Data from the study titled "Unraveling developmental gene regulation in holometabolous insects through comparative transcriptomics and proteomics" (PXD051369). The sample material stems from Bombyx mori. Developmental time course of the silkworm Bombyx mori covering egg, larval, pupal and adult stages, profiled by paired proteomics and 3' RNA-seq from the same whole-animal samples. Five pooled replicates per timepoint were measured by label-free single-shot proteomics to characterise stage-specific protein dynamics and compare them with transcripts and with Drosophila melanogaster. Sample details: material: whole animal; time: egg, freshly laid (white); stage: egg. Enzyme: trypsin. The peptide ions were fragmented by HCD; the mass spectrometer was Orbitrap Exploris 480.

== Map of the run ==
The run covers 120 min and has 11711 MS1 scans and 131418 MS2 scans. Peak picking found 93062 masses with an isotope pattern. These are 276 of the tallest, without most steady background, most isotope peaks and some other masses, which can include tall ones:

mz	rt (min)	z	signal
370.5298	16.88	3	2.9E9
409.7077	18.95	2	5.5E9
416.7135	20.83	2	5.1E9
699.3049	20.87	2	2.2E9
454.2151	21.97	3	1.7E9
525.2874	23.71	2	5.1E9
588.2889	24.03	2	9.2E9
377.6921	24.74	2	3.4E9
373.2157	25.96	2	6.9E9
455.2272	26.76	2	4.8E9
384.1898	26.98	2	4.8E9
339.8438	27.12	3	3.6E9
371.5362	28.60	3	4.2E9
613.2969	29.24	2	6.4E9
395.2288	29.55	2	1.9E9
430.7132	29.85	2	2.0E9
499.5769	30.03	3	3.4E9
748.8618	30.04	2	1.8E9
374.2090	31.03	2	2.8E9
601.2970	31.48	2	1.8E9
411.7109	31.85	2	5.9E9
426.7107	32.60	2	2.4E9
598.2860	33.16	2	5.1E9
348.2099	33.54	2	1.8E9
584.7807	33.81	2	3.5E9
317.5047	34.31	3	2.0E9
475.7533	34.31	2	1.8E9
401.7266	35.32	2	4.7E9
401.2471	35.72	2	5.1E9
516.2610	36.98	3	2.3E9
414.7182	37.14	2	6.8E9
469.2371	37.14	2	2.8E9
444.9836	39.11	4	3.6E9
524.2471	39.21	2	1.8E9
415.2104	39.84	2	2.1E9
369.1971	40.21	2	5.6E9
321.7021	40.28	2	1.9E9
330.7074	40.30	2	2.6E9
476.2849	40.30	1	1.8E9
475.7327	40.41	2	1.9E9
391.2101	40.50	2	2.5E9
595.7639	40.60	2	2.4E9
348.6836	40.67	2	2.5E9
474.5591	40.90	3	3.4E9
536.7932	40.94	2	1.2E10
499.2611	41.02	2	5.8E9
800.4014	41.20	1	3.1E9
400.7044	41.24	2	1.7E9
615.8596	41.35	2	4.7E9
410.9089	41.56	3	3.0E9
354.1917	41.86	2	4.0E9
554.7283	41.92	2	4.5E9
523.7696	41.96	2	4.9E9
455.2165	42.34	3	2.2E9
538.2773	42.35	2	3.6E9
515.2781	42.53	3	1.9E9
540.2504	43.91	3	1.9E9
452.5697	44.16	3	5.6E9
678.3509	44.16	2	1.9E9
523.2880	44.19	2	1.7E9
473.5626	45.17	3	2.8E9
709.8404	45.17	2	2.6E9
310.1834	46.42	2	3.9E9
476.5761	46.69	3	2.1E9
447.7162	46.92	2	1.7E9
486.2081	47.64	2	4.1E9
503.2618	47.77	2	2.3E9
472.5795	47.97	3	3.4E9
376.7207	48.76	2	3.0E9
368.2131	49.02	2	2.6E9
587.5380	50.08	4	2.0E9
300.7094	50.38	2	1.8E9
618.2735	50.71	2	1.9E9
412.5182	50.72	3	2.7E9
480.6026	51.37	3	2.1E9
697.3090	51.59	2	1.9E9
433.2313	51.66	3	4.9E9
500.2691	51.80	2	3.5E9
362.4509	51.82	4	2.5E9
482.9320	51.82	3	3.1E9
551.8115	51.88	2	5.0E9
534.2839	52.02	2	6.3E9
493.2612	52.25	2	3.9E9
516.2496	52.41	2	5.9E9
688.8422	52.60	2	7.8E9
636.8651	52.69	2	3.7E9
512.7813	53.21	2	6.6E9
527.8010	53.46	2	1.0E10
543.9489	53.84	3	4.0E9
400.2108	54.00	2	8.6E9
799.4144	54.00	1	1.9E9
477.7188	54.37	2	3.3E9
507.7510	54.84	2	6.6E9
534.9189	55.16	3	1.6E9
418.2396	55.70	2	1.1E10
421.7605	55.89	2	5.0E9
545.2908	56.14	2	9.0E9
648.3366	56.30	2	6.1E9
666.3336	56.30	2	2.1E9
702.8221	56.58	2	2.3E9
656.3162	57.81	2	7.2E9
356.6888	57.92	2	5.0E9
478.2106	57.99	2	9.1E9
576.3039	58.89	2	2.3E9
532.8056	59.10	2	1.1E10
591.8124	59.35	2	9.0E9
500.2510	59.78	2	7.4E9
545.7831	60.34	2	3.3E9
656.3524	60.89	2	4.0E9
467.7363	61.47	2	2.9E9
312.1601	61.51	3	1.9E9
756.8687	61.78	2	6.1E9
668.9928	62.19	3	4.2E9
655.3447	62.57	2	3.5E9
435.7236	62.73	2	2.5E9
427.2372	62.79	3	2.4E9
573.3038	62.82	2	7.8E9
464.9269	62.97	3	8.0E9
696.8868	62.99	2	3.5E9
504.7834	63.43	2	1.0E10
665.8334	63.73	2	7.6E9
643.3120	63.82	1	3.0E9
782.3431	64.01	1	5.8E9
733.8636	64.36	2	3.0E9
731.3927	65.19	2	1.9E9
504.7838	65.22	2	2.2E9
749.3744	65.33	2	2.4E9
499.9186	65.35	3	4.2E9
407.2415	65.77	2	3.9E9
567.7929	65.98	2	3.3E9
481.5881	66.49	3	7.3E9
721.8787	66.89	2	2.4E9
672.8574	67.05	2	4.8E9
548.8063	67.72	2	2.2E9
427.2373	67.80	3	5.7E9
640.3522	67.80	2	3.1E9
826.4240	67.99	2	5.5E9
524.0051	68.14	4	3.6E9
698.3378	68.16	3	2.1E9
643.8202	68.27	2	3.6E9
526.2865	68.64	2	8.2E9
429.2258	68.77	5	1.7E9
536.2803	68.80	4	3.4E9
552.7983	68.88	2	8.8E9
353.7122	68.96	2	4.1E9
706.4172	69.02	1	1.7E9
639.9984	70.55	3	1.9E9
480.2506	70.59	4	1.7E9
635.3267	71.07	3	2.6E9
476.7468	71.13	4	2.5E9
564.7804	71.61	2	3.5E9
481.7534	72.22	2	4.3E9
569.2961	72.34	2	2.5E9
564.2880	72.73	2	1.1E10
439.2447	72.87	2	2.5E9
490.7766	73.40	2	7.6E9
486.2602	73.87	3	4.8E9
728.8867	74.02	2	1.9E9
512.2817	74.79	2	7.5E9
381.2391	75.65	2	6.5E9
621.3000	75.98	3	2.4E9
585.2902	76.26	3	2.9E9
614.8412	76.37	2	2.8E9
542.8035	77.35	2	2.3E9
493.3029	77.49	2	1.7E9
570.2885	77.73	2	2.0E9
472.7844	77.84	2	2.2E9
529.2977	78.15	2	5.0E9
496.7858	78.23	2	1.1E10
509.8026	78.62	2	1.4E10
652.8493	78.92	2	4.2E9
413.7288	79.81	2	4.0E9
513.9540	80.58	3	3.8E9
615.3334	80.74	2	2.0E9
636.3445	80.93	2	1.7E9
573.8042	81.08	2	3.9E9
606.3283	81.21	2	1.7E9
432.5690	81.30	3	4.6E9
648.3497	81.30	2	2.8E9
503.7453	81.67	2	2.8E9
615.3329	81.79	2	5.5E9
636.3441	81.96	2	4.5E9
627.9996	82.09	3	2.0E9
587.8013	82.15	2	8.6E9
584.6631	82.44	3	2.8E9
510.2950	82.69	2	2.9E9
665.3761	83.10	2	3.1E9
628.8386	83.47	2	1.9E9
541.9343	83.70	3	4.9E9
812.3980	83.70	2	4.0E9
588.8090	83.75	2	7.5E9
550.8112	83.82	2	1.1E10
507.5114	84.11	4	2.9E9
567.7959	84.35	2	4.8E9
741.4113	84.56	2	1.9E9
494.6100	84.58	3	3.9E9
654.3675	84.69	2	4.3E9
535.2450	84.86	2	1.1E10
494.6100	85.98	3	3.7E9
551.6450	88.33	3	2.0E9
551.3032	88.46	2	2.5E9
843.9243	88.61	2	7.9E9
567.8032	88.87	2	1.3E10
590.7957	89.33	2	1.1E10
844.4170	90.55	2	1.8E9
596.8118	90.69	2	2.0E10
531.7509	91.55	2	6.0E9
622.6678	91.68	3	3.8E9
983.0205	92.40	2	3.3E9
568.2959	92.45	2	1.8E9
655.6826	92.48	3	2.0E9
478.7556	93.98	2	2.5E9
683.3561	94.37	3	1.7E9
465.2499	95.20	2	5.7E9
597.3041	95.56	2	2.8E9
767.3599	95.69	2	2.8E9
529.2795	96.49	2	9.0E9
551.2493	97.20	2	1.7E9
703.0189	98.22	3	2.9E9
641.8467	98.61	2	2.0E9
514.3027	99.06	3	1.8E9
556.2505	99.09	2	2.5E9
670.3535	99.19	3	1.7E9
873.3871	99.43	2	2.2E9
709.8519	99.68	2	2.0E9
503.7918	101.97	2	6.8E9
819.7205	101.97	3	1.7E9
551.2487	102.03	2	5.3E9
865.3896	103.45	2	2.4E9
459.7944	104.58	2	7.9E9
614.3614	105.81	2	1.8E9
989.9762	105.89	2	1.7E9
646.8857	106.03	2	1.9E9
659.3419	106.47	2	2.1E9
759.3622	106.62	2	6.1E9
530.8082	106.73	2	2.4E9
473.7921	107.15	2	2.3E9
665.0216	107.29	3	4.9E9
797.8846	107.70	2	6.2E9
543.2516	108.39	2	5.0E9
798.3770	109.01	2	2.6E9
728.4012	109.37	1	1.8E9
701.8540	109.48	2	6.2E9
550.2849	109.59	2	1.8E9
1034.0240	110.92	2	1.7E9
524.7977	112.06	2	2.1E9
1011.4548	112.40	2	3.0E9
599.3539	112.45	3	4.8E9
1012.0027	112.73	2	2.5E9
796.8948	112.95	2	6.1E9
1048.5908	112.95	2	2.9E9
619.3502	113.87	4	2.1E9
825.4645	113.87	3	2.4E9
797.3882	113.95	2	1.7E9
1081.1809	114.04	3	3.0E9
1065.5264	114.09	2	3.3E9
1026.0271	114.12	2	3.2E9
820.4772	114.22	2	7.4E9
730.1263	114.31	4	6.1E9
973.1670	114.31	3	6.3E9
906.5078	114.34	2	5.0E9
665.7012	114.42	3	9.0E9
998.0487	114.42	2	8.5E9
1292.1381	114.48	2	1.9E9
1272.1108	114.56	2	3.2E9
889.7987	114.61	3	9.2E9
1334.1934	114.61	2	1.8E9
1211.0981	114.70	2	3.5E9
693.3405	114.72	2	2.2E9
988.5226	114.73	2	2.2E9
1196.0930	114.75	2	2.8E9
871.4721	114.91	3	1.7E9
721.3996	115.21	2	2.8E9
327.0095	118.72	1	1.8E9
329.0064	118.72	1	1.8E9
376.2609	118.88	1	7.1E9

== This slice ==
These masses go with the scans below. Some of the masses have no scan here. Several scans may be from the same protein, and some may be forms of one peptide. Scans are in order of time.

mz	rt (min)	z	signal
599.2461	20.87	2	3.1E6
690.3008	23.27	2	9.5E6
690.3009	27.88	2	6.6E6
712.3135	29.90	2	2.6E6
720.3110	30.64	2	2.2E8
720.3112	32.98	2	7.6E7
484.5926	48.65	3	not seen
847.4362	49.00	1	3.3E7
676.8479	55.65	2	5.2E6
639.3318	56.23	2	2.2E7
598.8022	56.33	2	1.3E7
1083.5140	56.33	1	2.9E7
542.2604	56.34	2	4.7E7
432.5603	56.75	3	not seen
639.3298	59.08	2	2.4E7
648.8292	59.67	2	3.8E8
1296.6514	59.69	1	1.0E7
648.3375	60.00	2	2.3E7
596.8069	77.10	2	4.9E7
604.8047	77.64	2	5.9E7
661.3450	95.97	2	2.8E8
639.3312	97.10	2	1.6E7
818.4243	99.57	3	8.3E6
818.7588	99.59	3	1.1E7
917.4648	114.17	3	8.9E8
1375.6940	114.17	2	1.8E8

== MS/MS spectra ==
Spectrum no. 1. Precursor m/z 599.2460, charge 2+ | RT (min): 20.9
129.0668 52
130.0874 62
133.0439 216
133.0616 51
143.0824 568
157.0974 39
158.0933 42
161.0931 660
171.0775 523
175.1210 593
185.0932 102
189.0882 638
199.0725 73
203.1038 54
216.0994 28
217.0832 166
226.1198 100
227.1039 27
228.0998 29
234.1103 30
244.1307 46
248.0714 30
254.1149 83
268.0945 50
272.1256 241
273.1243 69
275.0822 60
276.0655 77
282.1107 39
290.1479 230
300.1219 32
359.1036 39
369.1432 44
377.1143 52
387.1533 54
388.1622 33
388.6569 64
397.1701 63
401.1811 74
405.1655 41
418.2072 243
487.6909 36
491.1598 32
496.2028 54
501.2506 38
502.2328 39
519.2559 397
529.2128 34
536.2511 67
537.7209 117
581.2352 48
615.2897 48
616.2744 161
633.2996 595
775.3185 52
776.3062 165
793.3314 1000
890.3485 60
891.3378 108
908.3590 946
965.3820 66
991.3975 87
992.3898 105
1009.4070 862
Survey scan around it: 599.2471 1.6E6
Peptide: STTDC[+57.0215]NTQDR
Probability: 99%
Alternatives: none
Fragment ions: 133.0439 imm(C(cam)), 158.0933 y1-NH3, 161.0931 a2, 171.0775 b2-H2O, 175.1210 y1, 185.0932 internal-TT-H2O, 189.0882 b2, 199.0725 internal-TD-H2O, 203.1038 internal-TT, 216.0994 internal-NT, 217.0832 internal-TD, 248.0714 internal-DC[+57.0215]-CO, 272.1256 b3-H2O, 273.1243 y2-NH3, 275.0822 internal-C[+57.0215]N, 276.0655 internal-DC[+57.0215], 290.1479 y2, 359.1036 internal-TDC[+57.0215]-H2O, 377.1143 internal-TDC[+57.0215], 387.1533 b4-H2O, 388.1622 y6-H2O 2+, 388.6569 y6-NH3 2+, 397.1701 y6 2+, 401.1811 y3-NH3, 405.1655 b4, 418.2072 y3, 491.1598 internal-TDC[+57.0215]N, 496.2028 y8-H2O 2+, 501.2506 y4-H2O, 502.2328 y4-NH3, 519.2559 y4, 615.2897 y5-H2O, 616.2744 y5-NH3, 633.2996 y5, 775.3185 y6-H2O, 776.3062 y6-NH3, 793.3314 y6, 891.3378 y7-NH3, 991.3975 y8-H2O, 992.3898 y8-NH3, 1009.4070 y8

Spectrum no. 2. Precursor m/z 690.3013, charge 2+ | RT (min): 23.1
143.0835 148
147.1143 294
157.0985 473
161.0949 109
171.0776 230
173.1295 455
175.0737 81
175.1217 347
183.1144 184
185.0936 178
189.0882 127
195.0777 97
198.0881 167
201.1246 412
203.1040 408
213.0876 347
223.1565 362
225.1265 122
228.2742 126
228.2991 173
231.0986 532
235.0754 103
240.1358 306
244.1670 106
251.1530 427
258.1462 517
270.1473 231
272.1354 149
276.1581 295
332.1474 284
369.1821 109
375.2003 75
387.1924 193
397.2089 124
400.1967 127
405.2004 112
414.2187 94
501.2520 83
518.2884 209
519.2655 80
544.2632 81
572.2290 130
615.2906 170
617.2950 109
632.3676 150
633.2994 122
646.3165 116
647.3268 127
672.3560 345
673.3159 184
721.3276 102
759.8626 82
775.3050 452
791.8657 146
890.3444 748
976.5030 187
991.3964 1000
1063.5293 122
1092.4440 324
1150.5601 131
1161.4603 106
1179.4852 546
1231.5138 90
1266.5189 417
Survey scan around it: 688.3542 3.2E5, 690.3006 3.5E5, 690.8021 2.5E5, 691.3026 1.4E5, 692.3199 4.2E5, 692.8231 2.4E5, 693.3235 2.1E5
Peptide: LSSTTDC[+57.0215]NTQD[-18.0106]R
Probability: 85%
Alternatives: none
Fragment ions: 173.1295 a2, 175.1217 y1, 183.1144 b2-H2O, 201.1246 b2, 270.1473 b3-H2O, 272.1354 y2, 400.1967 y3, 501.2520 y4, 615.2906 y5, 775.3050 y6, 890.3444 y7, 991.3964 y8, 1092.4440 y9, 1161.4603 y10-H2O, 1179.4852 y10, 1266.5189 y11

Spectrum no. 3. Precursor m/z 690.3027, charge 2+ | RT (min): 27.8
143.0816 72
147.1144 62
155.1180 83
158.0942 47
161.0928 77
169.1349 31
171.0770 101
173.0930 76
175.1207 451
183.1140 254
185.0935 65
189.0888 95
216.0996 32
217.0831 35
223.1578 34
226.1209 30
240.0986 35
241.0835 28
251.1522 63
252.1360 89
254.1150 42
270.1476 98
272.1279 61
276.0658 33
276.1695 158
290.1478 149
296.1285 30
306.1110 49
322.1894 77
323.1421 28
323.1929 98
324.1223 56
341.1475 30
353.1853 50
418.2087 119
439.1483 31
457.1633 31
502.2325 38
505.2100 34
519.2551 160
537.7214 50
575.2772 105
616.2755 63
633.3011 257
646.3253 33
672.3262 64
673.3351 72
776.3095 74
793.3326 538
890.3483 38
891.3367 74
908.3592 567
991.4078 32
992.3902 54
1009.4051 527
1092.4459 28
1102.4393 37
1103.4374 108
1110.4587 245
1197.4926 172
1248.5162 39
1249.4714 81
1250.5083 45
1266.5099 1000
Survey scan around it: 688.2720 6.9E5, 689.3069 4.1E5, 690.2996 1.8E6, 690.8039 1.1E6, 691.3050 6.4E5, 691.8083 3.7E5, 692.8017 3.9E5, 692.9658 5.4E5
Compared with scan 1, this peptide measures about 182.11 Da heavier. Recurring here: scan 1's y1, y2, y3, y4, y5, y6 and y8.
Peptide: LS[-18.0106]STTDC[+57.0215]NTQDR
Probability: 90%
Alternatives: none
Fragment ions: 155.1180 a2, 158.0942 y1-NH3, 161.0928 internal-ST-CO, 171.0770 internal-ST-H2O, 175.1207 y1, 183.1140 b2, 189.0888 internal-ST, 216.0996 internal-NT, 217.0831 internal-TD, 252.1360 b3-H2O, 270.1476 b3, 276.0658 internal-DC[+57.0215], 290.1478 y2, 353.1853 b4-H2O, 418.2087 y3, 502.2325 y4-NH3, 505.2100 y8 2+, 519.2551 y4, 616.2755 y5-NH3, 633.3011 y5, 776.3095 y6-NH3, 793.3326 y6, 890.3483 y7-H2O, 891.3367 y7-NH3, 908.3592 y7, 991.4078 y8-H2O, 992.3902 y8-NH3, 1009.4051 y8, 1092.4459 y9-H2O, 1110.4587 y9, 1197.4926 y10, 1266.5099 y11

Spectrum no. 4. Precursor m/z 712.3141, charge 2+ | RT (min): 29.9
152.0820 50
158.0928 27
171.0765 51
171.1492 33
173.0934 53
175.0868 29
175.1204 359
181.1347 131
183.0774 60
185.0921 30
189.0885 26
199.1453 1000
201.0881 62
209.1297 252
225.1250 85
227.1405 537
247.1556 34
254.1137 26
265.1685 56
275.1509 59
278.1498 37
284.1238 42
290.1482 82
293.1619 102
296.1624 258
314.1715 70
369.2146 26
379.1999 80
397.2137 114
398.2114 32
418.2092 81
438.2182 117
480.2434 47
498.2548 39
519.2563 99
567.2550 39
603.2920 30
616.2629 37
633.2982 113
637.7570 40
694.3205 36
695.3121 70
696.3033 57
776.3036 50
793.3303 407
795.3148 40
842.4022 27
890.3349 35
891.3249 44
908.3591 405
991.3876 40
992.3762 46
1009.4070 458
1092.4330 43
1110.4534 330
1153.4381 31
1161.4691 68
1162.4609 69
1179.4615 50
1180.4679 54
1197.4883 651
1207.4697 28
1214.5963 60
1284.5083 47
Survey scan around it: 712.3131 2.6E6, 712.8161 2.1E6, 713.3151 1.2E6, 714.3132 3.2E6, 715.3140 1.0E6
Against scan 3, the neutral mass is about 44.02 Da heavier. Recurring here: scan 3's y3, y4, y5, y6, y7, y8, y9 and y10. Shifted by that mass: scan 3's b2 to 227.1405, b3 to 314.1715.
Peptide: [+26.0157]-LSSTTDC[+57.0215]NTQDR
Probability: 80%
Alternatives: none
Fragment ions: 158.0928 y1-NH3, 171.0765 internal-ST-H2O, 175.1204 y1, 189.0885 internal-ST, 199.1453 a2, 209.1297 b2-H2O, 227.1405 b2, 290.1482 y2, 296.1624 b3-H2O, 314.1715 b3, 397.2137 b4-H2O, 418.2092 y3, 498.2548 b5-H2O, 519.2563 y4, 633.2982 y5, 776.3036 y6-NH3, 793.3303 y6, 891.3249 y7-NH3, 908.3591 y7, 991.3876 y8-H2O, 992.3762 y8-NH3, 1009.4070 y8, 1110.4534 y9, 1180.4679 y10-NH3, 1197.4883 y10, 1284.5083 y11

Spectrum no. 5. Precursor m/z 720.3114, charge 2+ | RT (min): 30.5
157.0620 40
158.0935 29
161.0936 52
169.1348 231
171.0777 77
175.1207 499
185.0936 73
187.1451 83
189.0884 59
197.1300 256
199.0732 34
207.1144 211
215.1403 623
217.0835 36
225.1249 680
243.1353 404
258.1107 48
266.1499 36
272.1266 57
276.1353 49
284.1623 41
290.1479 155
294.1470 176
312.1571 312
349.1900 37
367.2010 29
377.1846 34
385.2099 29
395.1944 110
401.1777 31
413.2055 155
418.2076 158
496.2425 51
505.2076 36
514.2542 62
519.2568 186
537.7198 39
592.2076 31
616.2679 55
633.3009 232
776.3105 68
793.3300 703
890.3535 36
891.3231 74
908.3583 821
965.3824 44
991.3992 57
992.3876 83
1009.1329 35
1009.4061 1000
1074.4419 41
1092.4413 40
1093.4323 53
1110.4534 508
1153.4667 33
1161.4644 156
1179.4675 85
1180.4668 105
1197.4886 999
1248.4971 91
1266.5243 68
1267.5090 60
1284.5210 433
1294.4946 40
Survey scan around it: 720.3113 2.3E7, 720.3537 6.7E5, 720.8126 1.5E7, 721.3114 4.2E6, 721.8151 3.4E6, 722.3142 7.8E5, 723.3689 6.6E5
Against scan 3, the neutral mass is about 60.02 Da heavier. The peaks in common include that scan's y4, y5, y6, y7, y8, y8 2+, y9 and y10. Moved by the same mass: scan 3's b2 to 243.1353.
Peptide: [+42.0106]-LSSTTDC[+57.0215]NTQDR
Probability: 80%
Alternatives: none
Fragment ions: 158.0935 y1-NH3, 161.0936 internal-ST-CO, 171.0777 internal-ST-H2O, 175.1207 y1, 189.0884 internal-ST, 199.0732 internal-TD-H2O, 215.1403 a2, 217.0835 internal-TD, 225.1249 b2-H2O, 243.1353 b2, 290.1479 y2, 312.1571 b3-H2O, 401.1777 y3-NH3, 413.2055 b4-H2O, 418.2076 y3, 505.2076 y8 2+, 514.2542 b5-H2O, 519.2568 y4, 616.2679 y5-NH3, 633.3009 y5, 776.3105 y6-NH3, 793.3300 y6, 890.3535 y7-H2O, 908.3583 y7, 991.3992 y8-H2O, 992.3876 y8-NH3, 1009.4061 y8, 1092.4413 y9-H2O, 1093.4323 y9-NH3, 1110.4534 y9, 1179.4675 y10-H2O, 1180.4668 y10-NH3, 1197.4886 y10, 1284.5210 y11

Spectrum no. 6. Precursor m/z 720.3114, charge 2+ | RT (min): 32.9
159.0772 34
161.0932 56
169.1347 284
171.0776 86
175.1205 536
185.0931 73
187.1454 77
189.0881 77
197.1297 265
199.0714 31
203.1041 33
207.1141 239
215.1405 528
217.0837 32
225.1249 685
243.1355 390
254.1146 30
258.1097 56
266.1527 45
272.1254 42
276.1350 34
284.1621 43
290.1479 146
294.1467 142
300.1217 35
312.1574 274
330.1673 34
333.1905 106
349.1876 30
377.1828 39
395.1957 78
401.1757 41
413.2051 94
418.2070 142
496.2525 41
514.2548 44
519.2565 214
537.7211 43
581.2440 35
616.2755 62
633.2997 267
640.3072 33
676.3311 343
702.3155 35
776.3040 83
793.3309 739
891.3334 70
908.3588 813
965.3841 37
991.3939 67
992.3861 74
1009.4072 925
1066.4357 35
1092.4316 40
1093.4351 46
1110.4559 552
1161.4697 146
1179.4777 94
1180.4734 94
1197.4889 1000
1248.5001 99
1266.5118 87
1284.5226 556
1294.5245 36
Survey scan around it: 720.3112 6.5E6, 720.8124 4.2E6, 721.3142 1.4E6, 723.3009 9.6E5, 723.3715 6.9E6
Relative to scan 3, the neutral mass is about 60.02 Da heavier. Recurring here: that scan's y3, y4, y5, y6, y7, y8, y9 and y10. Moved by the same mass: that scan's b2 to 243.1355, b3 to 330.1673.
Peptide: [+42.0106]-LSSTTDC[+57.0215]NTQDR
Probability: 80%
Alternatives: none
Fragment ions: 161.0932 internal-ST-CO, 171.0776 internal-ST-H2O, 175.1205 y1, 185.0931 internal-TT-H2O, 189.0881 internal-ST, 199.0714 internal-TD-H2O, 203.1041 internal-TT, 215.1405 a2, 217.0837 internal-TD, 225.1249 b2-H2O, 243.1355 b2, 290.1479 y2, 312.1574 b3-H2O, 330.1673 b3, 413.2051 b4-H2O, 418.2070 y3, 514.2548 b5-H2O, 519.2565 y4, 616.2755 y5-NH3, 633.2997 y5, 776.3040 y6-NH3, 793.3309 y6, 891.3334 y7-NH3, 908.3588 y7, 991.3939 y8-H2O, 992.3861 y8-NH3, 1009.4072 y8, 1093.4351 y9-NH3, 1110.4559 y9, 1179.4777 y10-H2O, 1180.4734 y10-H2O isotope, 1197.4889 y10, 1266.5118 y11-H2O, 1284.5226 y11

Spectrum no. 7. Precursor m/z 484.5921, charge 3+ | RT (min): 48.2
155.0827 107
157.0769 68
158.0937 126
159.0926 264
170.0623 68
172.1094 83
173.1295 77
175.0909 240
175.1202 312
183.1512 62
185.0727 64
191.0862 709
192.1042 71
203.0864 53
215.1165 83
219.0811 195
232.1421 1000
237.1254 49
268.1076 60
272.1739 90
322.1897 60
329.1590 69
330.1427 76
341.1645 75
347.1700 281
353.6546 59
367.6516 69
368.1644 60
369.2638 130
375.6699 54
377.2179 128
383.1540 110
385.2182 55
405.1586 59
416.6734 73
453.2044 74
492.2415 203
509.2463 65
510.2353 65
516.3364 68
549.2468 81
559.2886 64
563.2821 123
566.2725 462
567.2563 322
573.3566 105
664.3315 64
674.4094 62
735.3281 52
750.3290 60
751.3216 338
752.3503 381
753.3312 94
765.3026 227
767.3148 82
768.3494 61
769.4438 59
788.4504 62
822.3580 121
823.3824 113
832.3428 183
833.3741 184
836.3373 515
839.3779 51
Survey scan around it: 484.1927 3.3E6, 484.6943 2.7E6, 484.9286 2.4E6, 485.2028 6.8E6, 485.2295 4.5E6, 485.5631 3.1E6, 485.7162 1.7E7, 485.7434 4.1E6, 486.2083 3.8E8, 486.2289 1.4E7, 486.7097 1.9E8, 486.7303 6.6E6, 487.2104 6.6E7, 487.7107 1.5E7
Peptide: RVIFGTNTADTTR
Probability: 90%
Alternatives: none
Fragment ions: 158.0937 y1-NH3, 175.1202 y1, 369.2638 b3, 377.2179 y3, 492.2415 y4, 516.3364 b4, 563.2821 y5, 573.3566 b5, 664.3315 y6, 674.4094 b6, 788.4504 b7

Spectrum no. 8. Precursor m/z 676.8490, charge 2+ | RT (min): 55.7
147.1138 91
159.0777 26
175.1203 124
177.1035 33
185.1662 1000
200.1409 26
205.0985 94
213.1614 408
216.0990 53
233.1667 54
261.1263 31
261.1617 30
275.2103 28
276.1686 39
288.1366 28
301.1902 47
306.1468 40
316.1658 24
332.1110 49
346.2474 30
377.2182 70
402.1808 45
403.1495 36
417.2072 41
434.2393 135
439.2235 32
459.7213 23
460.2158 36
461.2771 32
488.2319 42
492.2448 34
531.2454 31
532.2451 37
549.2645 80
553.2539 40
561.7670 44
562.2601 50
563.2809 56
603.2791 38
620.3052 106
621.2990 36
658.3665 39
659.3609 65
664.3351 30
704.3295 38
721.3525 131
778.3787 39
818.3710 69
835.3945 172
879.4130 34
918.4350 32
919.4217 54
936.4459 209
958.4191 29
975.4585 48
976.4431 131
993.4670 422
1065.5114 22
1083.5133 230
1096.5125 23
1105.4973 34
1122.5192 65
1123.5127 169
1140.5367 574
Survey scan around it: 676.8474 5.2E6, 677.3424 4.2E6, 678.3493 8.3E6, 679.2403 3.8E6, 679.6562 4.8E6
Peptide: VIFGTNTAD[+57.0215]TTR
Probability: 70%
Alternatives: none
Fragment ions: 159.0777 internal-GT, 175.1203 y1, 177.1035 internal-FG-CO, 185.1662 a2, 205.0985 internal-FG, 213.1614 b2, 216.0990 internal-TN, 233.1667 internal-IF-CO, 261.1617 internal-IF, 276.1686 y2, 288.1366 internal-FGT-H2O, 306.1468 internal-FGT, 377.2182 y3, 459.7213 y8-H2O 2+, 460.2158 y8-NH3 2+, 488.2319 y9-H2O 2+, 532.2451 y4-NH3, 549.2645 y4, 561.7670 y10-H2O 2+, 562.2601 y10-NH3 2+, 603.2791 y5-NH3, 620.3052 y5, 704.3295 y6-NH3, 721.3525 y6, 818.3710 y7-NH3, 835.3945 y7, 918.4350 y8-H2O, 919.4217 y8-NH3, 936.4459 y8, 975.4585 y9-H2O, 976.4431 y9-NH3, 993.4670 y9, 1122.5192 y10-H2O, 1123.5127 y10-NH3, 1140.5367 y10

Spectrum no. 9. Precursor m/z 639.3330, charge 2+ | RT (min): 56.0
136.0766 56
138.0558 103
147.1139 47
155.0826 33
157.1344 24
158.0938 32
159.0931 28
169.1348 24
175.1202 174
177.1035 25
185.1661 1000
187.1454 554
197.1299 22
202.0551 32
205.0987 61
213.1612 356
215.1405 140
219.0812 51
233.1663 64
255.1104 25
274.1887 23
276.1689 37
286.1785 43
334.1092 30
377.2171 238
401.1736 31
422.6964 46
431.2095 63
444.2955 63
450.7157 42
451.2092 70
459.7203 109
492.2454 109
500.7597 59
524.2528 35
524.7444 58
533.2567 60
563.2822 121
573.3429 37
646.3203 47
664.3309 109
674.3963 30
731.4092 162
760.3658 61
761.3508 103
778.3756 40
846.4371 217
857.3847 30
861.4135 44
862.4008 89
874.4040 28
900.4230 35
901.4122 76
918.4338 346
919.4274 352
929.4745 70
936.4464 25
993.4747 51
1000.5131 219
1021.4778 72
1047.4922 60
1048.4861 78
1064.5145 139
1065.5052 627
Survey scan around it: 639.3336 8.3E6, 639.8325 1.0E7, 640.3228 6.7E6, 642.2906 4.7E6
Against scan 7, the neutral mass is about 174.10 Da lighter. The peaks in common include scan 7's y1, y3, y4, y5 and y6.
Peptide: VIFGT[-18.0106]NTADTTR
Probability: 90%
Alternatives: none
Fragment ions: 158.0938 y1-NH3, 175.1202 y1, 177.1035 internal-FG-CO, 185.1661 a2, 205.0987 internal-FG, 213.1612 b2, 255.1104 internal-GT[-18.0106]N, 276.1689 y2, 377.2171 y3, 422.6964 y8-NH3 2+, 431.2095 y8 2+, 450.7157 y9-H2O 2+, 451.2092 y9-NH3 2+, 459.7203 y9 2+, 492.2454 y4, 524.2528 y10-H2O 2+, 524.7444 y10-NH3 2+, 533.2567 y10 2+, 563.2822 y5, 646.3203 y6-H2O, 664.3309 y6, 760.3658 y7-H2O, 761.3508 y7-NH3, 778.3756 y7, 861.4135 y8, 900.4230 y9-H2O, 901.4122 y9-NH3, 918.4338 y9, 1047.4922 y10-H2O, 1048.4861 y10-NH3, 1065.5052 y10

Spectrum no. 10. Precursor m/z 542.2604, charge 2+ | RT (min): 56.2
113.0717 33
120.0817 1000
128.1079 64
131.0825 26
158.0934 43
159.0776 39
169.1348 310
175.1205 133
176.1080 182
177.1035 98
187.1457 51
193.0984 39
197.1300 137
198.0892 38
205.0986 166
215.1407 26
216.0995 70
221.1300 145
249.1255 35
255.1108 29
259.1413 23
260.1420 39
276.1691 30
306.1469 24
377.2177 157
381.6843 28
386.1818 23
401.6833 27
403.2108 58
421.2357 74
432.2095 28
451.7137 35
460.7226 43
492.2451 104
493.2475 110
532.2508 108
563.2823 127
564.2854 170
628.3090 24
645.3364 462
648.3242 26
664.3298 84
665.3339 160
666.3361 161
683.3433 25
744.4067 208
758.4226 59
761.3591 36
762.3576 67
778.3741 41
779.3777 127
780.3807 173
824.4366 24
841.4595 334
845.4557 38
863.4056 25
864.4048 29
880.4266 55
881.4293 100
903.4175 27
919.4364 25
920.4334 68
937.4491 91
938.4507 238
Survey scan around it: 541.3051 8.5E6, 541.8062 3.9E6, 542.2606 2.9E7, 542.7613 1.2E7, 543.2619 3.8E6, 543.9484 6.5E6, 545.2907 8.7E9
Against scan 7, this peptide measures about 368.25 Da lighter. Recurring here: that scan's y1, y3, y4, y5 and y6.
Peptide: FGTNTADTTR
Probability: 99%
Alternatives: none
Fragment ions: 120.0817 imm(F), 158.0934 y1-NH3, 175.1205 y1, 177.1035 a2, 205.0986 b2, 259.1413 y2-NH3, 276.1691 y2, 306.1469 b3, 377.2177 y3, 492.2451 y4, 563.2823 y5, 664.3298 y6, 778.3741 y7

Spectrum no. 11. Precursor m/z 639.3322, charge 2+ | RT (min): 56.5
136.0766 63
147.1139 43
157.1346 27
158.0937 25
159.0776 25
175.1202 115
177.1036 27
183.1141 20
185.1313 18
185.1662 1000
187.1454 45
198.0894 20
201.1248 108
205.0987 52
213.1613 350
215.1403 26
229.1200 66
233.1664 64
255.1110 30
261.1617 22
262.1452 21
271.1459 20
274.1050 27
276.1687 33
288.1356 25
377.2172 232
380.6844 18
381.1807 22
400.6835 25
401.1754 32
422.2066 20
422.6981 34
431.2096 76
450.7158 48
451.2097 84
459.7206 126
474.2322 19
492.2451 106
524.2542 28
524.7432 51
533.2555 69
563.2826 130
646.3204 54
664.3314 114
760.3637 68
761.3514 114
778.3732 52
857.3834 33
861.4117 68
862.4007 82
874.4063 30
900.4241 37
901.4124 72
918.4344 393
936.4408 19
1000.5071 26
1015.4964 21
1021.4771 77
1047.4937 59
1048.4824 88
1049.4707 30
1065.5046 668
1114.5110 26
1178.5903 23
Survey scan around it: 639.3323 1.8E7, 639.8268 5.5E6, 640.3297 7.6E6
Same precursor as scan 9. Recurring here: that scan's y6, y7, y8, y8 2+, y9, y9 2+, y10 and y10 2+.
Peptide: VIFGT[-18.0106]NTADTTR
Probability: 90%
Alternatives: none
Fragment ions: 158.0937 y1-NH3, 175.1202 y1, 177.1036 internal-FG-CO, 185.1662 a2, 198.0894 internal-T[-18.0106]N, 205.0987 internal-FG, 213.1613 b2, 233.1664 internal-IF-CO, 255.1110 internal-GT[-18.0106]N, 261.1617 internal-IF, 276.1687 y2, 288.1356 internal-FGT[-18.0106], 377.2172 y3, 380.6844 y7-H2O 2+, 381.1807 y7-NH3 2+, 422.2066 y8-H2O 2+, 422.6981 y8-NH3 2+, 431.2096 y8 2+, 450.7158 y9-H2O 2+, 451.2097 y9-NH3 2+, 459.7206 y9 2+, 474.2322 y4-H2O, 492.2451 y4, 524.2542 y10-H2O 2+, 524.7432 y10-NH3 2+, 533.2555 y10 2+, 563.2826 y5, 646.3204 y6-H2O, 664.3314 y6, 760.3637 y7-H2O, 761.3514 y7-NH3, 778.3732 y7, 861.4117 y8, 900.4241 y9-H2O, 901.4124 y9-NH3, 918.4344 y9, 1047.4937 y10-H2O, 1048.4824 y10-NH3, 1065.5046 y10, 1178.5903 y11

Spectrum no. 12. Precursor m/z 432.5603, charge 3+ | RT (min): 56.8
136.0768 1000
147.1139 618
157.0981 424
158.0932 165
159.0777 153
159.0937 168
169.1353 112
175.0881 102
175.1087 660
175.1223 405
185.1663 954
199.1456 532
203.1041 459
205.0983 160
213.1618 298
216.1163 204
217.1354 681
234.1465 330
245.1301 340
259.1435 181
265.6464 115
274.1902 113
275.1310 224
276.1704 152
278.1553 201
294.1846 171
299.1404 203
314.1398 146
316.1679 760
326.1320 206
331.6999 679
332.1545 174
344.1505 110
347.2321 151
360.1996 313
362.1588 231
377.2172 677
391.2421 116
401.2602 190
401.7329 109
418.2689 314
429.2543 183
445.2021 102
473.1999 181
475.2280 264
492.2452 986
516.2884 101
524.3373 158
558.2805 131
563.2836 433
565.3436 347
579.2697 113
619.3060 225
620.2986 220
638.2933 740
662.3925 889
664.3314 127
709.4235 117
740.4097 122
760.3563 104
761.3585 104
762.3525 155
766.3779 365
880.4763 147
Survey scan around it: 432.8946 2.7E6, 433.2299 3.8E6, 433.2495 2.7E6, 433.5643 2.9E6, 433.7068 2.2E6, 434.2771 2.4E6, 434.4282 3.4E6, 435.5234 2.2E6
Against scan 9, the neutral mass is about 18.01 Da heavier. Recurring here: scan 9's b2, y1, y2, y3, y4, y5 and y6.
Peptide: VIFGTNTADTTR
Probability: 99%
Alternatives: none
Fragment ions: 158.0932 y1-NH3, 175.1223 y1, 185.1663 a2, 213.1618 b2, 259.1435 y2-NH3, 276.1704 y2, 377.2172 y3, 492.2452 y4, 563.2836 y5, 664.3314 y6
Likely co-fragmented peptide: HHSPVYSVIMK/3 at m/z 433.23, with 147.1139 y1, 278.1553 y2, 362.1588 b3, 391.2421 y3, 558.2805 b5, 740.4097 y6

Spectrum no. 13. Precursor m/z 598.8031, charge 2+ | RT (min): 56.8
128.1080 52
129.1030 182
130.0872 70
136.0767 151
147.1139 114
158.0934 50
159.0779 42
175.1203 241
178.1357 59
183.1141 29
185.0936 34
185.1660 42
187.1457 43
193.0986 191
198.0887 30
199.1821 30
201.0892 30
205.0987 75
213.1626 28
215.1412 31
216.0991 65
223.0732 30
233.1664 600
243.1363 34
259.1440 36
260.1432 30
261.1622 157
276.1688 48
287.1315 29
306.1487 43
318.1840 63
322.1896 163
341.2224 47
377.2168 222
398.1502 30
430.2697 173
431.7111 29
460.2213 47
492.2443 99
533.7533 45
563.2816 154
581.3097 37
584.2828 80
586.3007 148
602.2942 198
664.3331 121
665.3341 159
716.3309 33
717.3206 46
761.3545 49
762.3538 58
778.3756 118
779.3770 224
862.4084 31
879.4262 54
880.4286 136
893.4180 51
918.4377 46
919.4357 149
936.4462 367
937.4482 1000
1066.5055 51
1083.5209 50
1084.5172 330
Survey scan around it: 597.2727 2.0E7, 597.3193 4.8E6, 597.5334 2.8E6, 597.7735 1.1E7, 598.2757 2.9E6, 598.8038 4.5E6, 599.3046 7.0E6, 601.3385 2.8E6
Compared with scan 12, this peptide measures about 99.07 Da lighter. Recurring here: scan 12's y1, y2, y3, y4, y5 and y6.
Peptide: IFGTNTADTTR
Probability: 99%
Alternatives: none
Fragment ions: 158.0934 y1-NH3, 175.1203 y1, 233.1664 a2, 259.1440 y2-NH3, 261.1622 b2, 276.1688 y2, 306.1487 internal-FGT, 318.1840 b3, 377.2168 y3, 492.2443 y4, 533.7533 y10-NH3 2+, 563.2816 y5, 664.3331 y6, 761.3545 y7-NH3, 778.3756 y7, 879.4262 y8, 918.4377 y9-H2O, 936.4462 y9, 1083.5209 y10

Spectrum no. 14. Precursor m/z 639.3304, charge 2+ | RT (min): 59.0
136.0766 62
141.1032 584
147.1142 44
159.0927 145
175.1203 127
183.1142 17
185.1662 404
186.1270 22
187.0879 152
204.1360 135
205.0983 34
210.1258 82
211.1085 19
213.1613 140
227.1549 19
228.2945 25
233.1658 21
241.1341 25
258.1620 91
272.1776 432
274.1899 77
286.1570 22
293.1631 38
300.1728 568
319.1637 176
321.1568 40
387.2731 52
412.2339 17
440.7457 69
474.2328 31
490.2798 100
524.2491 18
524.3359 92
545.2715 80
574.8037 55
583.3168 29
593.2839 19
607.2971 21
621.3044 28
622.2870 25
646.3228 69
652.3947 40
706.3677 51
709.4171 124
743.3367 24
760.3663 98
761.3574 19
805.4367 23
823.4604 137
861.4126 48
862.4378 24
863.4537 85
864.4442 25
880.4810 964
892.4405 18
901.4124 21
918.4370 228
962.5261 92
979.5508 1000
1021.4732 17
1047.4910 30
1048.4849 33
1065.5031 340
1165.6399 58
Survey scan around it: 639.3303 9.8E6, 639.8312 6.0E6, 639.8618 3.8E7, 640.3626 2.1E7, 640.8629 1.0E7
The same precursor as scan 11, but 2 min later. A modification may sit on another residue here, which would move the fragments between the two sites. The peaks in common include scan 11's b2, y1, y8, y9 and y10.
Peptide: VIFGTNTADTT[-18.0106]R
Probability: 75%
Alternatives: VIFGTNTAD[-18.0106]TTR (10%); VIFGTNTADT[-18.0106]TR (5%)
Fragment ions (first sequence): 175.1203 y1, 185.1662 a2, 213.1613 b2, 241.1341 y2-NH3, 474.2328 y4, 524.2491 y10-H2O 2+, 545.2715 y5, 646.3228 y6, 743.3367 y7-NH3, 760.3663 y7, 861.4126 y8, 901.4124 y9-NH3, 918.4370 y9, 1047.4910 y10-H2O, 1048.4849 y10-NH3, 1065.5031 y10

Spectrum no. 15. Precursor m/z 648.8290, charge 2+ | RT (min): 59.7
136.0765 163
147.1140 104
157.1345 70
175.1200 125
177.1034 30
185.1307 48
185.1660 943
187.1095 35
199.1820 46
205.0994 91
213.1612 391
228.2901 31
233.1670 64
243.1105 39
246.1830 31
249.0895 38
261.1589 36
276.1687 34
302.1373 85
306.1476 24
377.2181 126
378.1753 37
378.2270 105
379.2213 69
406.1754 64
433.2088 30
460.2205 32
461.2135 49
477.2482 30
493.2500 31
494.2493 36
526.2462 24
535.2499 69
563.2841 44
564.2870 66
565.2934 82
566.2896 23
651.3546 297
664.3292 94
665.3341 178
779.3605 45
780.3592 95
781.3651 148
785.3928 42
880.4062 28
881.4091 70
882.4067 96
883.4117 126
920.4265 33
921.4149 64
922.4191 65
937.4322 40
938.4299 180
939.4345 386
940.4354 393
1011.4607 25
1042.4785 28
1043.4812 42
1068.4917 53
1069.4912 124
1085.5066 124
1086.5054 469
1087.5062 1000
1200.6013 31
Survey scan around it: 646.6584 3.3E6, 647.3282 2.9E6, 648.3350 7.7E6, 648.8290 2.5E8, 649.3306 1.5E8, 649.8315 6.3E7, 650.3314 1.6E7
Relative to scan 12, the neutral mass is about 0.98 Da heavier. Shared peaks include that scan's b2, y1, y2, y3, y5 and y6.
Peptide: VIFGTN[+0.9840]TADTTR
Probability: 99%
Alternatives: none
Fragment ions: 175.1200 y1, 185.1660 a2, 213.1612 b2, 276.1687 y2, 306.1476 internal-FGT, 377.2181 y3, 460.2205 y9-H2O 2+, 563.2841 y5, 664.3292 y6, 779.3605 y7, 880.4062 y8, 937.4322 y9

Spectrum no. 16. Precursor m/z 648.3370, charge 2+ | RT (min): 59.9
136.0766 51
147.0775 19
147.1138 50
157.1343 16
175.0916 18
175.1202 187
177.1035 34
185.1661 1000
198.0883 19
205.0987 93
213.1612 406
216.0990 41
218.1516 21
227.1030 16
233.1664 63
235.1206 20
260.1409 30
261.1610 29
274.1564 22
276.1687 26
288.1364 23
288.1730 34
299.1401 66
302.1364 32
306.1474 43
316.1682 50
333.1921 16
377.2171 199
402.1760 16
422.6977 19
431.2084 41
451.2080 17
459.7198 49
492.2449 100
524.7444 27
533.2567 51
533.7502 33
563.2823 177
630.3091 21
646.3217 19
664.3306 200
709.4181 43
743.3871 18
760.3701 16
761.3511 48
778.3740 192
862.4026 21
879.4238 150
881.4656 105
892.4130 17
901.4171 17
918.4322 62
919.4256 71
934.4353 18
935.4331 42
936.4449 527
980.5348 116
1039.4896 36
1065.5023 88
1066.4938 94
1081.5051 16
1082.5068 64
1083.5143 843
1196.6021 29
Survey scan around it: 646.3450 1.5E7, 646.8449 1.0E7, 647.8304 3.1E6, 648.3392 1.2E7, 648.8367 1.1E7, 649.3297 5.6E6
Same neutral mass as scan 12, in a different charge state, but 3 min later. The peaks in common include scan 12's b2, y1, y2, y3, y4, y5 and y6.
Peptide: VIFGTNTADTTR
Probability: 99%
Alternatives: none
Fragment ions: 175.1202 y1, 177.1035 internal-FG-CO, 185.1661 a2, 198.0883 internal-TN-H2O, 205.0987 internal-FG, 213.1612 b2, 216.0990 internal-TN, 233.1664 internal-IF-CO, 261.1610 internal-IF, 276.1687 y2, 288.1364 internal-FGT-H2O, 306.1474 internal-FGT, 377.2171 y3, 431.2084 y8-H2O 2+, 459.7198 y9-H2O 2+, 492.2449 y4, 533.2567 y10-H2O 2+, 533.7502 y10-NH3 2+, 563.2823 y5, 646.3217 y6-H2O, 664.3306 y6, 760.3701 y7-H2O, 761.3511 y7-NH3, 778.3740 y7, 862.4026 y8-NH3, 879.4238 y8, 918.4322 y9-H2O, 919.4256 y9-NH3, 936.4449 y9, 1065.5023 y10-H2O, 1066.4938 y10-NH3, 1083.5143 y10, 1196.6021 y11

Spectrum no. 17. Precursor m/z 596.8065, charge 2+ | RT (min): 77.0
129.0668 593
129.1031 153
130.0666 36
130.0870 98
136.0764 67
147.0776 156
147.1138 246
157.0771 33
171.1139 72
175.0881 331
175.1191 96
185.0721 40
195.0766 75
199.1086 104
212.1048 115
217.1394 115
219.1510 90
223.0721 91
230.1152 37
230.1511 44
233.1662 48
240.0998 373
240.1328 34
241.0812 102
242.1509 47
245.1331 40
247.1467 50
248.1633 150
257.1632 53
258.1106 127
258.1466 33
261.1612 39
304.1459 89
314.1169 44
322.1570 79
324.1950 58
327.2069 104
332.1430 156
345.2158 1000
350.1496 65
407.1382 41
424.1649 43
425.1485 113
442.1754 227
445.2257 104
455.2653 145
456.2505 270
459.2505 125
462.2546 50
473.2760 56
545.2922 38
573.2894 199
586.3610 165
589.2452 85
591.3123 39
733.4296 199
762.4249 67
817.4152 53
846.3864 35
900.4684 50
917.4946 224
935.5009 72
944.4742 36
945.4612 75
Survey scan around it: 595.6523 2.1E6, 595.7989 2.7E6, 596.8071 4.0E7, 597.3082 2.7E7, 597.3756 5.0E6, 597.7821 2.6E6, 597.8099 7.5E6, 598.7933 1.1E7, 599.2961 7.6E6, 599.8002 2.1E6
Peptide: EQW[+15.9949]FLQPTK
Probability: 90%
Alternatives: none
Fragment ions: 129.1031 y1-H2O, 130.0870 y1-NH3, 147.1138 y1, 171.1139 internal-PT-CO, 199.1086 internal-PT, 230.1152 a2, 230.1511 y2-H2O, 233.1662 internal-FL-CO, 240.0998 b2-H2O, 241.0812 b2-NH3, 242.1509 internal-LQ, 248.1633 y2, 258.1106 b2, 261.1612 internal-FL, 327.2069 y3-H2O, 345.2158 y3, 442.1754 b3-H2O, 455.2653 y4-H2O, 456.2505 y4-NH3, 459.2505 y7-H2O 2+, 473.2760 y4, 586.3610 y5, 589.2452 b4-H2O, 733.4296 y6, 917.4946 y7-H2O, 935.5009 y7, 945.4612 b7

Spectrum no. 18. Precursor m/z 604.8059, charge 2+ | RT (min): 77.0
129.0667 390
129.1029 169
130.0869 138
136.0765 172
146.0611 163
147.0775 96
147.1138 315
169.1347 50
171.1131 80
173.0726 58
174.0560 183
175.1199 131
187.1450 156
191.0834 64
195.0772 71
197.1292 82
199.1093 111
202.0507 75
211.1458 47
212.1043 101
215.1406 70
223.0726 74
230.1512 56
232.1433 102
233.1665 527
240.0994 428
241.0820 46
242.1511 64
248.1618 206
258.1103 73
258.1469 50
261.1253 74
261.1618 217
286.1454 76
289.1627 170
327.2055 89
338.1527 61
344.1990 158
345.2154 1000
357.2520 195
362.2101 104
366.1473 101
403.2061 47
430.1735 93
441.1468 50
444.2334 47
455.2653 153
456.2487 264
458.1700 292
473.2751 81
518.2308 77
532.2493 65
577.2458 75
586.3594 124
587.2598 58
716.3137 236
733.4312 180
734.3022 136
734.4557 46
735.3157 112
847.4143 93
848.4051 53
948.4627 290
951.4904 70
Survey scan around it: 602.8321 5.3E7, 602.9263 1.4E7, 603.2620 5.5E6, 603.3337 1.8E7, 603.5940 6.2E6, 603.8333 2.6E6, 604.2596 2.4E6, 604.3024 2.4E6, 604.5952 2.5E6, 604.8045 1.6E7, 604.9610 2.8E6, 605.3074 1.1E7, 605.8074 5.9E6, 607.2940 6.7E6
Relative to scan 17, this peptide measures about 16.00 Da heavier. The peaks in common include that scan's b2, y1, y2, y3, y4, y5 and y6.
Peptide: EQW[+31.9898]FLQPTK
Probability: 90%
Alternatives: none
Fragment ions: 129.1029 y1-H2O, 130.0869 y1-NH3, 147.1138 y1, 230.1512 y2-H2O, 240.0994 b2-H2O, 241.0820 b2-NH3, 248.1618 y2, 258.1103 b2, 327.2055 y3-H2O, 345.2154 y3, 455.2653 y4-H2O, 456.2487 y4-NH3, 458.1700 b3-H2O, 473.2751 y4, 586.3594 y5, 733.4312 y6

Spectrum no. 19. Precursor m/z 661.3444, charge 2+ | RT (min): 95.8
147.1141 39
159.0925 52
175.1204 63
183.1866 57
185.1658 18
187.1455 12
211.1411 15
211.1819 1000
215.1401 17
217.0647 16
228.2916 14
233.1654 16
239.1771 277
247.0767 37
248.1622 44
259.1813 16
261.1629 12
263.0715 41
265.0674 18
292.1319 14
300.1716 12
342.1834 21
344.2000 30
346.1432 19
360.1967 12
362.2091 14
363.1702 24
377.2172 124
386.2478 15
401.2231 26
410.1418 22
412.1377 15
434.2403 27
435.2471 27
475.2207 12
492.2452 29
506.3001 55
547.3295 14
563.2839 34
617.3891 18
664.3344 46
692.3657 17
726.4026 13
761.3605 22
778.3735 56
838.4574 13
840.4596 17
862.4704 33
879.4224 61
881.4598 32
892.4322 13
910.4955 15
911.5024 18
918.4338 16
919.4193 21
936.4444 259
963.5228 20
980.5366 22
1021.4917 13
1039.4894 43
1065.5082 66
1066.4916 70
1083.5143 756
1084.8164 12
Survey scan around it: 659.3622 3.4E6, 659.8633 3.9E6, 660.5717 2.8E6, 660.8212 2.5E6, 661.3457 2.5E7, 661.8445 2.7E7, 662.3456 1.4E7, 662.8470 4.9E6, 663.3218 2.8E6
Relative to scan 16, this peptide measures about 26.01 Da heavier. The peaks in common include scan 16's y3, y4, y5, y6, y7, y8, y9 and y10. Moved by the same mass: scan 16's b2 to 239.1771.
Peptide: [+26.0157]-VIFGTNTADTTR
Probability: 75%
Alternatives: none
Fragment ions: 175.1204 y1, 211.1819 a2, 233.1654 internal-IF-CO, 239.1771 b2, 261.1629 internal-IF, 377.2172 y3, 386.2478 b3, 475.2207 y4-NH3, 492.2452 y4, 563.2839 y5, 664.3344 y6, 778.3735 y7, 879.4224 y8, 918.4338 y9-H2O, 919.4193 y9-NH3, 936.4444 y9, 1065.5082 y10-H2O, 1066.4916 y10-NH3, 1083.5143 y10

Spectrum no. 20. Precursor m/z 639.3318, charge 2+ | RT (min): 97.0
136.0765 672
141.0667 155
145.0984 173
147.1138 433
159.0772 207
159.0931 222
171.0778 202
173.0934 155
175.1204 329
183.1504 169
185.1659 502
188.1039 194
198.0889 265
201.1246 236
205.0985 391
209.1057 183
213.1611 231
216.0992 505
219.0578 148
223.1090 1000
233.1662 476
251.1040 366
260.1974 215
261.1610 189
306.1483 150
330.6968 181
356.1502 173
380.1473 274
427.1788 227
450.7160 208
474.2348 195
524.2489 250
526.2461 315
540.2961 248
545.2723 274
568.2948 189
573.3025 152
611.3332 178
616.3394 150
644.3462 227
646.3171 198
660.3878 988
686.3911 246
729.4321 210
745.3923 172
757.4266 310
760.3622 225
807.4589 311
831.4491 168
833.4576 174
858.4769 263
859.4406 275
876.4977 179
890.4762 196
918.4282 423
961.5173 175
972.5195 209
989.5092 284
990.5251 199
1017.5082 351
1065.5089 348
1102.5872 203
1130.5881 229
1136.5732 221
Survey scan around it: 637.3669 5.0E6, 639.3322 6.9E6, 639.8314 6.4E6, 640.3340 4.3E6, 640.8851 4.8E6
Peptide: VIFGTNTAD[-18.0106]TTR
Probability: 35%
Alternatives: VIFGTNTADT[-18.0106]TR (25%); VIFGTNTADTT[-18.0106]R (25%)
Fragment ions (first sequence): 175.1204 y1, 185.1659 a2, 213.1611 b2, 450.7160 y9-H2O 2+, 474.2348 y4, 524.2489 y10-H2O 2+, 545.2723 y5, 646.3171 y6, 760.3622 y7, 918.4282 y9, 1065.5089 y10

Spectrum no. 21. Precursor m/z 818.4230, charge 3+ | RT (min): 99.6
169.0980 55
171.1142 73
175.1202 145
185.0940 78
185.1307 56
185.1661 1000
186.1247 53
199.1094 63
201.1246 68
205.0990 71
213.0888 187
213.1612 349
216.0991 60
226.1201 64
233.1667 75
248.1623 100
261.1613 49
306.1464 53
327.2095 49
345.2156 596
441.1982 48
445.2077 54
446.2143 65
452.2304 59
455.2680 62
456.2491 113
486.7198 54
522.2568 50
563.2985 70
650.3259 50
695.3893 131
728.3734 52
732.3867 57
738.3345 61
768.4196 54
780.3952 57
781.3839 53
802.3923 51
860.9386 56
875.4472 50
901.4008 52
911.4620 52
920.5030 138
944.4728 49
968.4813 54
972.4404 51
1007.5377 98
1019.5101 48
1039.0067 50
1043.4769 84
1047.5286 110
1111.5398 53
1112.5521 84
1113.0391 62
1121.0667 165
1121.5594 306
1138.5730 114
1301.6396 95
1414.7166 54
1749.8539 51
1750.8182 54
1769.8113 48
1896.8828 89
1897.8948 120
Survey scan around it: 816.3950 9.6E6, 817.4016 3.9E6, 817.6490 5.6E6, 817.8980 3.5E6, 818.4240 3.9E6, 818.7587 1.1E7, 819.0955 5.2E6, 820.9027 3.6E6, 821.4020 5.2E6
Compared with scan 9, this peptide measures about 1175.60 Da heavier. Recurring here: scan 9's b2. Shifted by that mass, divided by the ion's charge: that scan's y9 2+ to 1047.5286 (y18 2+ here), y10 2+ to 1121.0667 (y19 2+ here).
Peptide: VIFGTNTADTTREQWFLQPTK
Probability: 90%
Alternatives: none
Fragment ions: 171.1142 internal-PT-CO, 185.1661 a2, 199.1094 internal-PT, 205.0990 internal-FG, 213.1612 b2, 216.0991 internal-TN, 226.1201 internal-QP, 233.1667 internal-IF-CO, 248.1623 y2, 261.1613 internal-IF, 306.1464 internal-FGT, 327.2095 y3-H2O, 345.2156 y3, 455.2680 y4-H2O, 456.2491 y4-NH3, 860.9386 y14 2+, 911.4620 y15 2+, 968.4813 y16 2+, 1039.0067 y18-NH3 2+, 1047.5286 y18 2+, 1112.5521 y19-NH3 2+, 1121.0667 y19 2+, 1121.5594 b11

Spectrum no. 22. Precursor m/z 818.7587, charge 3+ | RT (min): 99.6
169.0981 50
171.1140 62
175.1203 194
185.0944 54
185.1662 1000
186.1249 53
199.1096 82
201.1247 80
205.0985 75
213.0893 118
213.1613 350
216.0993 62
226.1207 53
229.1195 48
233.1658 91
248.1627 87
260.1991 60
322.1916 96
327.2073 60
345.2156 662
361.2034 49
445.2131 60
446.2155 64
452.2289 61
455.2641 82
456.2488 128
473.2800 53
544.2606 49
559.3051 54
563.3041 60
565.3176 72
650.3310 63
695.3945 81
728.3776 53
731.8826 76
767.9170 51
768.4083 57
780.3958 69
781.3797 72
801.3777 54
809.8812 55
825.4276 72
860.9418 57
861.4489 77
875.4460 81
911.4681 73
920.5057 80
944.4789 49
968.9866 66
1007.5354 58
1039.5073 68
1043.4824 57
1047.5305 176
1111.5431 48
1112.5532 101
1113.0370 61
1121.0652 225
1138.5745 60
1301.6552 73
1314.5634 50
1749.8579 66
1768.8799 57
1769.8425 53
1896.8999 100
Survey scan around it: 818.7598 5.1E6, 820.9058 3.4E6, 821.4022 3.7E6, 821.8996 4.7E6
Peptide: VIFGTNTADTTREQWFLQPTK with an M+1 precursor
Probability: 90%
Alternatives: none
Fragment ions: 171.1140 internal-PT-CO, 185.1662 a2, 199.1096 internal-PT, 205.0985 internal-FG, 213.1613 b2, 216.0993 internal-TN, 226.1207 internal-QP, 248.1627 y2, 327.2073 y3-H2O, 345.2156 y3, 455.2641 y4-H2O, 456.2488 y4-NH3, 473.2800 y4, 767.9170 y12 2+, 825.4276 y13 2+, 860.9418 y14 2+, 861.4489 y14 2+ isotope, 911.4681 y15 2+, 1047.5305 y18 2+, 1112.5532 y19-NH3 2+, 1121.0652 y19 2+

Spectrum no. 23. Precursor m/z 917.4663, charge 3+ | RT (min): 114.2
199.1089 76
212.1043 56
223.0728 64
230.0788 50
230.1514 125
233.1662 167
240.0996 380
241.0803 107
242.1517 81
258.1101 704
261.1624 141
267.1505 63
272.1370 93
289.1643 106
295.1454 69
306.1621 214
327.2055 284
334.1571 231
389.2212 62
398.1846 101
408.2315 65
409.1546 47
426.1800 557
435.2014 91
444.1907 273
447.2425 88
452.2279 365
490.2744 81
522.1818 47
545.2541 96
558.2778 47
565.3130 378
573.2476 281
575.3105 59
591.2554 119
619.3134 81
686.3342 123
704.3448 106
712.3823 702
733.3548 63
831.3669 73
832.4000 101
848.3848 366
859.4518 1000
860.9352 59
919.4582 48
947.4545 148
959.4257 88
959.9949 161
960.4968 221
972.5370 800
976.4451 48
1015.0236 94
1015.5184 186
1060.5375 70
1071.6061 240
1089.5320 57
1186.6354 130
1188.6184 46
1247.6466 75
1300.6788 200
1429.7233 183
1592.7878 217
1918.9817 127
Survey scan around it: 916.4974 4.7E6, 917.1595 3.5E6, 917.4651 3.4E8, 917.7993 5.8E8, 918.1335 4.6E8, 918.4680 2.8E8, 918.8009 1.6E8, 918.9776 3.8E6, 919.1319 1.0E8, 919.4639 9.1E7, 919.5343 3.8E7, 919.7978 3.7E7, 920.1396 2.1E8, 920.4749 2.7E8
Peptide: EQWFLQPTKYENDVLFFIYNR
Probability: 99%
Alternatives: none
Fragment ions: 199.1089 internal-PT, 230.0788 internal-ND, 230.1514 internal-TK, 233.1662 internal-FL-CO, 240.0996 b2-H2O, 241.0803 b2-NH3, 242.1517 internal-LQ, 258.1101 b2, 261.1624 internal-FL, 267.1505 internal-FF-CO, 272.1370 y2-NH3, 289.1643 y2, 295.1454 internal-FF, 306.1621 internal-WF-CO, 327.2055 internal-PTK, 334.1571 internal-WF, 389.2212 internal-FLQ, 408.2315 internal-LFF, 426.1800 b3-H2O, 435.2014 y3-NH3, 444.1907 b3, 447.2425 internal-WFL, 452.2279 y3, 565.3130 y4, 573.2476 b4-H2O, 591.2554 b4, 619.3134 internal-PTKYE, 686.3342 b5-H2O, 704.3448 b5, 712.3823 y5, 733.3548 internal-PTKYEN, 832.4000 b6, 859.4518 y6, 959.9949 y15 2+, 960.4968 y15 2+ isotope, 972.5370 y7, 1015.0236 y16-H2O 2+, 1015.5184 y16-NH3 2+, 1071.6061 y8, 1186.6354 y9, 1300.6788 y10, 1429.7233 y11, 1592.7878 y12, 1918.9817 y15

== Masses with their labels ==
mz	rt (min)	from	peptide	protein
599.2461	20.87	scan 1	STTDC[+57.0215]NTQDR	LP4 (or a close relative)
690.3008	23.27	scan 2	LSSTTDC[+57.0215]NTQD[-18.0106]R	LP4 (or a close relative)
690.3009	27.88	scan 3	LS[-18.0106]STTDC[+57.0215]NTQDR	LP4 (or a close relative)
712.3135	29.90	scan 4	[+26.0157]-LSSTTDC[+57.0215]NTQDR (uncertain)	LP4 (or a close relative), if the peptide is right
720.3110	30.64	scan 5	[+42.0106]-LSSTTDC[+57.0215]NTQDR (uncertain)	LP4 (or a close relative), if the peptide is right
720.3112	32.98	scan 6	[+42.0106]-LSSTTDC[+57.0215]NTQDR (uncertain)	LP4 (or a close relative), if the peptide is right
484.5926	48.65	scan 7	RVIFGTNTADTTR	LP4
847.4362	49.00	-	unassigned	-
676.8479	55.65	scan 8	VIFGTNTAD[+57.0215]TTR (uncertain)	LP4, if the peptide is right
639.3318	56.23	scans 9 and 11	VIFGT[-18.0106]NTADTTR	LP4
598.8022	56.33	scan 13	IFGTNTADTTR	LP4 (or a close relative)
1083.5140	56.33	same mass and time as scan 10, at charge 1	FGTNTADTTR	LP4 (or a close relative)
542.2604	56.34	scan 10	FGTNTADTTR	LP4 (or a close relative)
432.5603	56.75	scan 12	VIFGTNTADTTR	LP4
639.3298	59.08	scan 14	VIFGTNTADTT[-18.0106]R (site uncertain)	LP4
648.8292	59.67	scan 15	VIFGTN[+0.9840]TADTTR	LP4
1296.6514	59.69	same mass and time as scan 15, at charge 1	VIFGTN[+0.9840]TADTTR	LP4
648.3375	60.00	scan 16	VIFGTNTADTTR	LP4
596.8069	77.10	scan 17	EQW[+15.9949]FLQPTK	LP4 (or a close relative)
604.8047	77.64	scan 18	EQW[+31.9898]FLQPTK	LP4 (or a close relative)
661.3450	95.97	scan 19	[+26.0157]-VIFGTNTADTTR (uncertain)	LP4, if the peptide is right
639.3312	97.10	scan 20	VIFGTNTAD[-18.0106]TTR (site uncertain)	LP4
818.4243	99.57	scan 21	VIFGTNTADTTREQWFLQPTK	LP4
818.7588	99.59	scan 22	VIFGTNTADTTREQWFLQPTK with an M+1 precursor	LP4
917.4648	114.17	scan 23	EQWFLQPTKYENDVLFFIYNR	LP4 (or a close relative)
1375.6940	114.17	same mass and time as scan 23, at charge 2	EQWFLQPTKYENDVLFFIYNR	LP4 (or a close relative)

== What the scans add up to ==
- Scans 1, 2, 3, 7, 9, 10, 11, 12, 13, 14, 15, 16, 17, 18, 20, 21, 22 and 23: 9 peptides of Low molecular mass lipoprotein 4 (LP4, Q00801). These scans cover residues 178-222 of its 263 residues. 6 of the peptides could also come from a close relative. Scans 4, 5, 6, 8 and 19 may belong here too.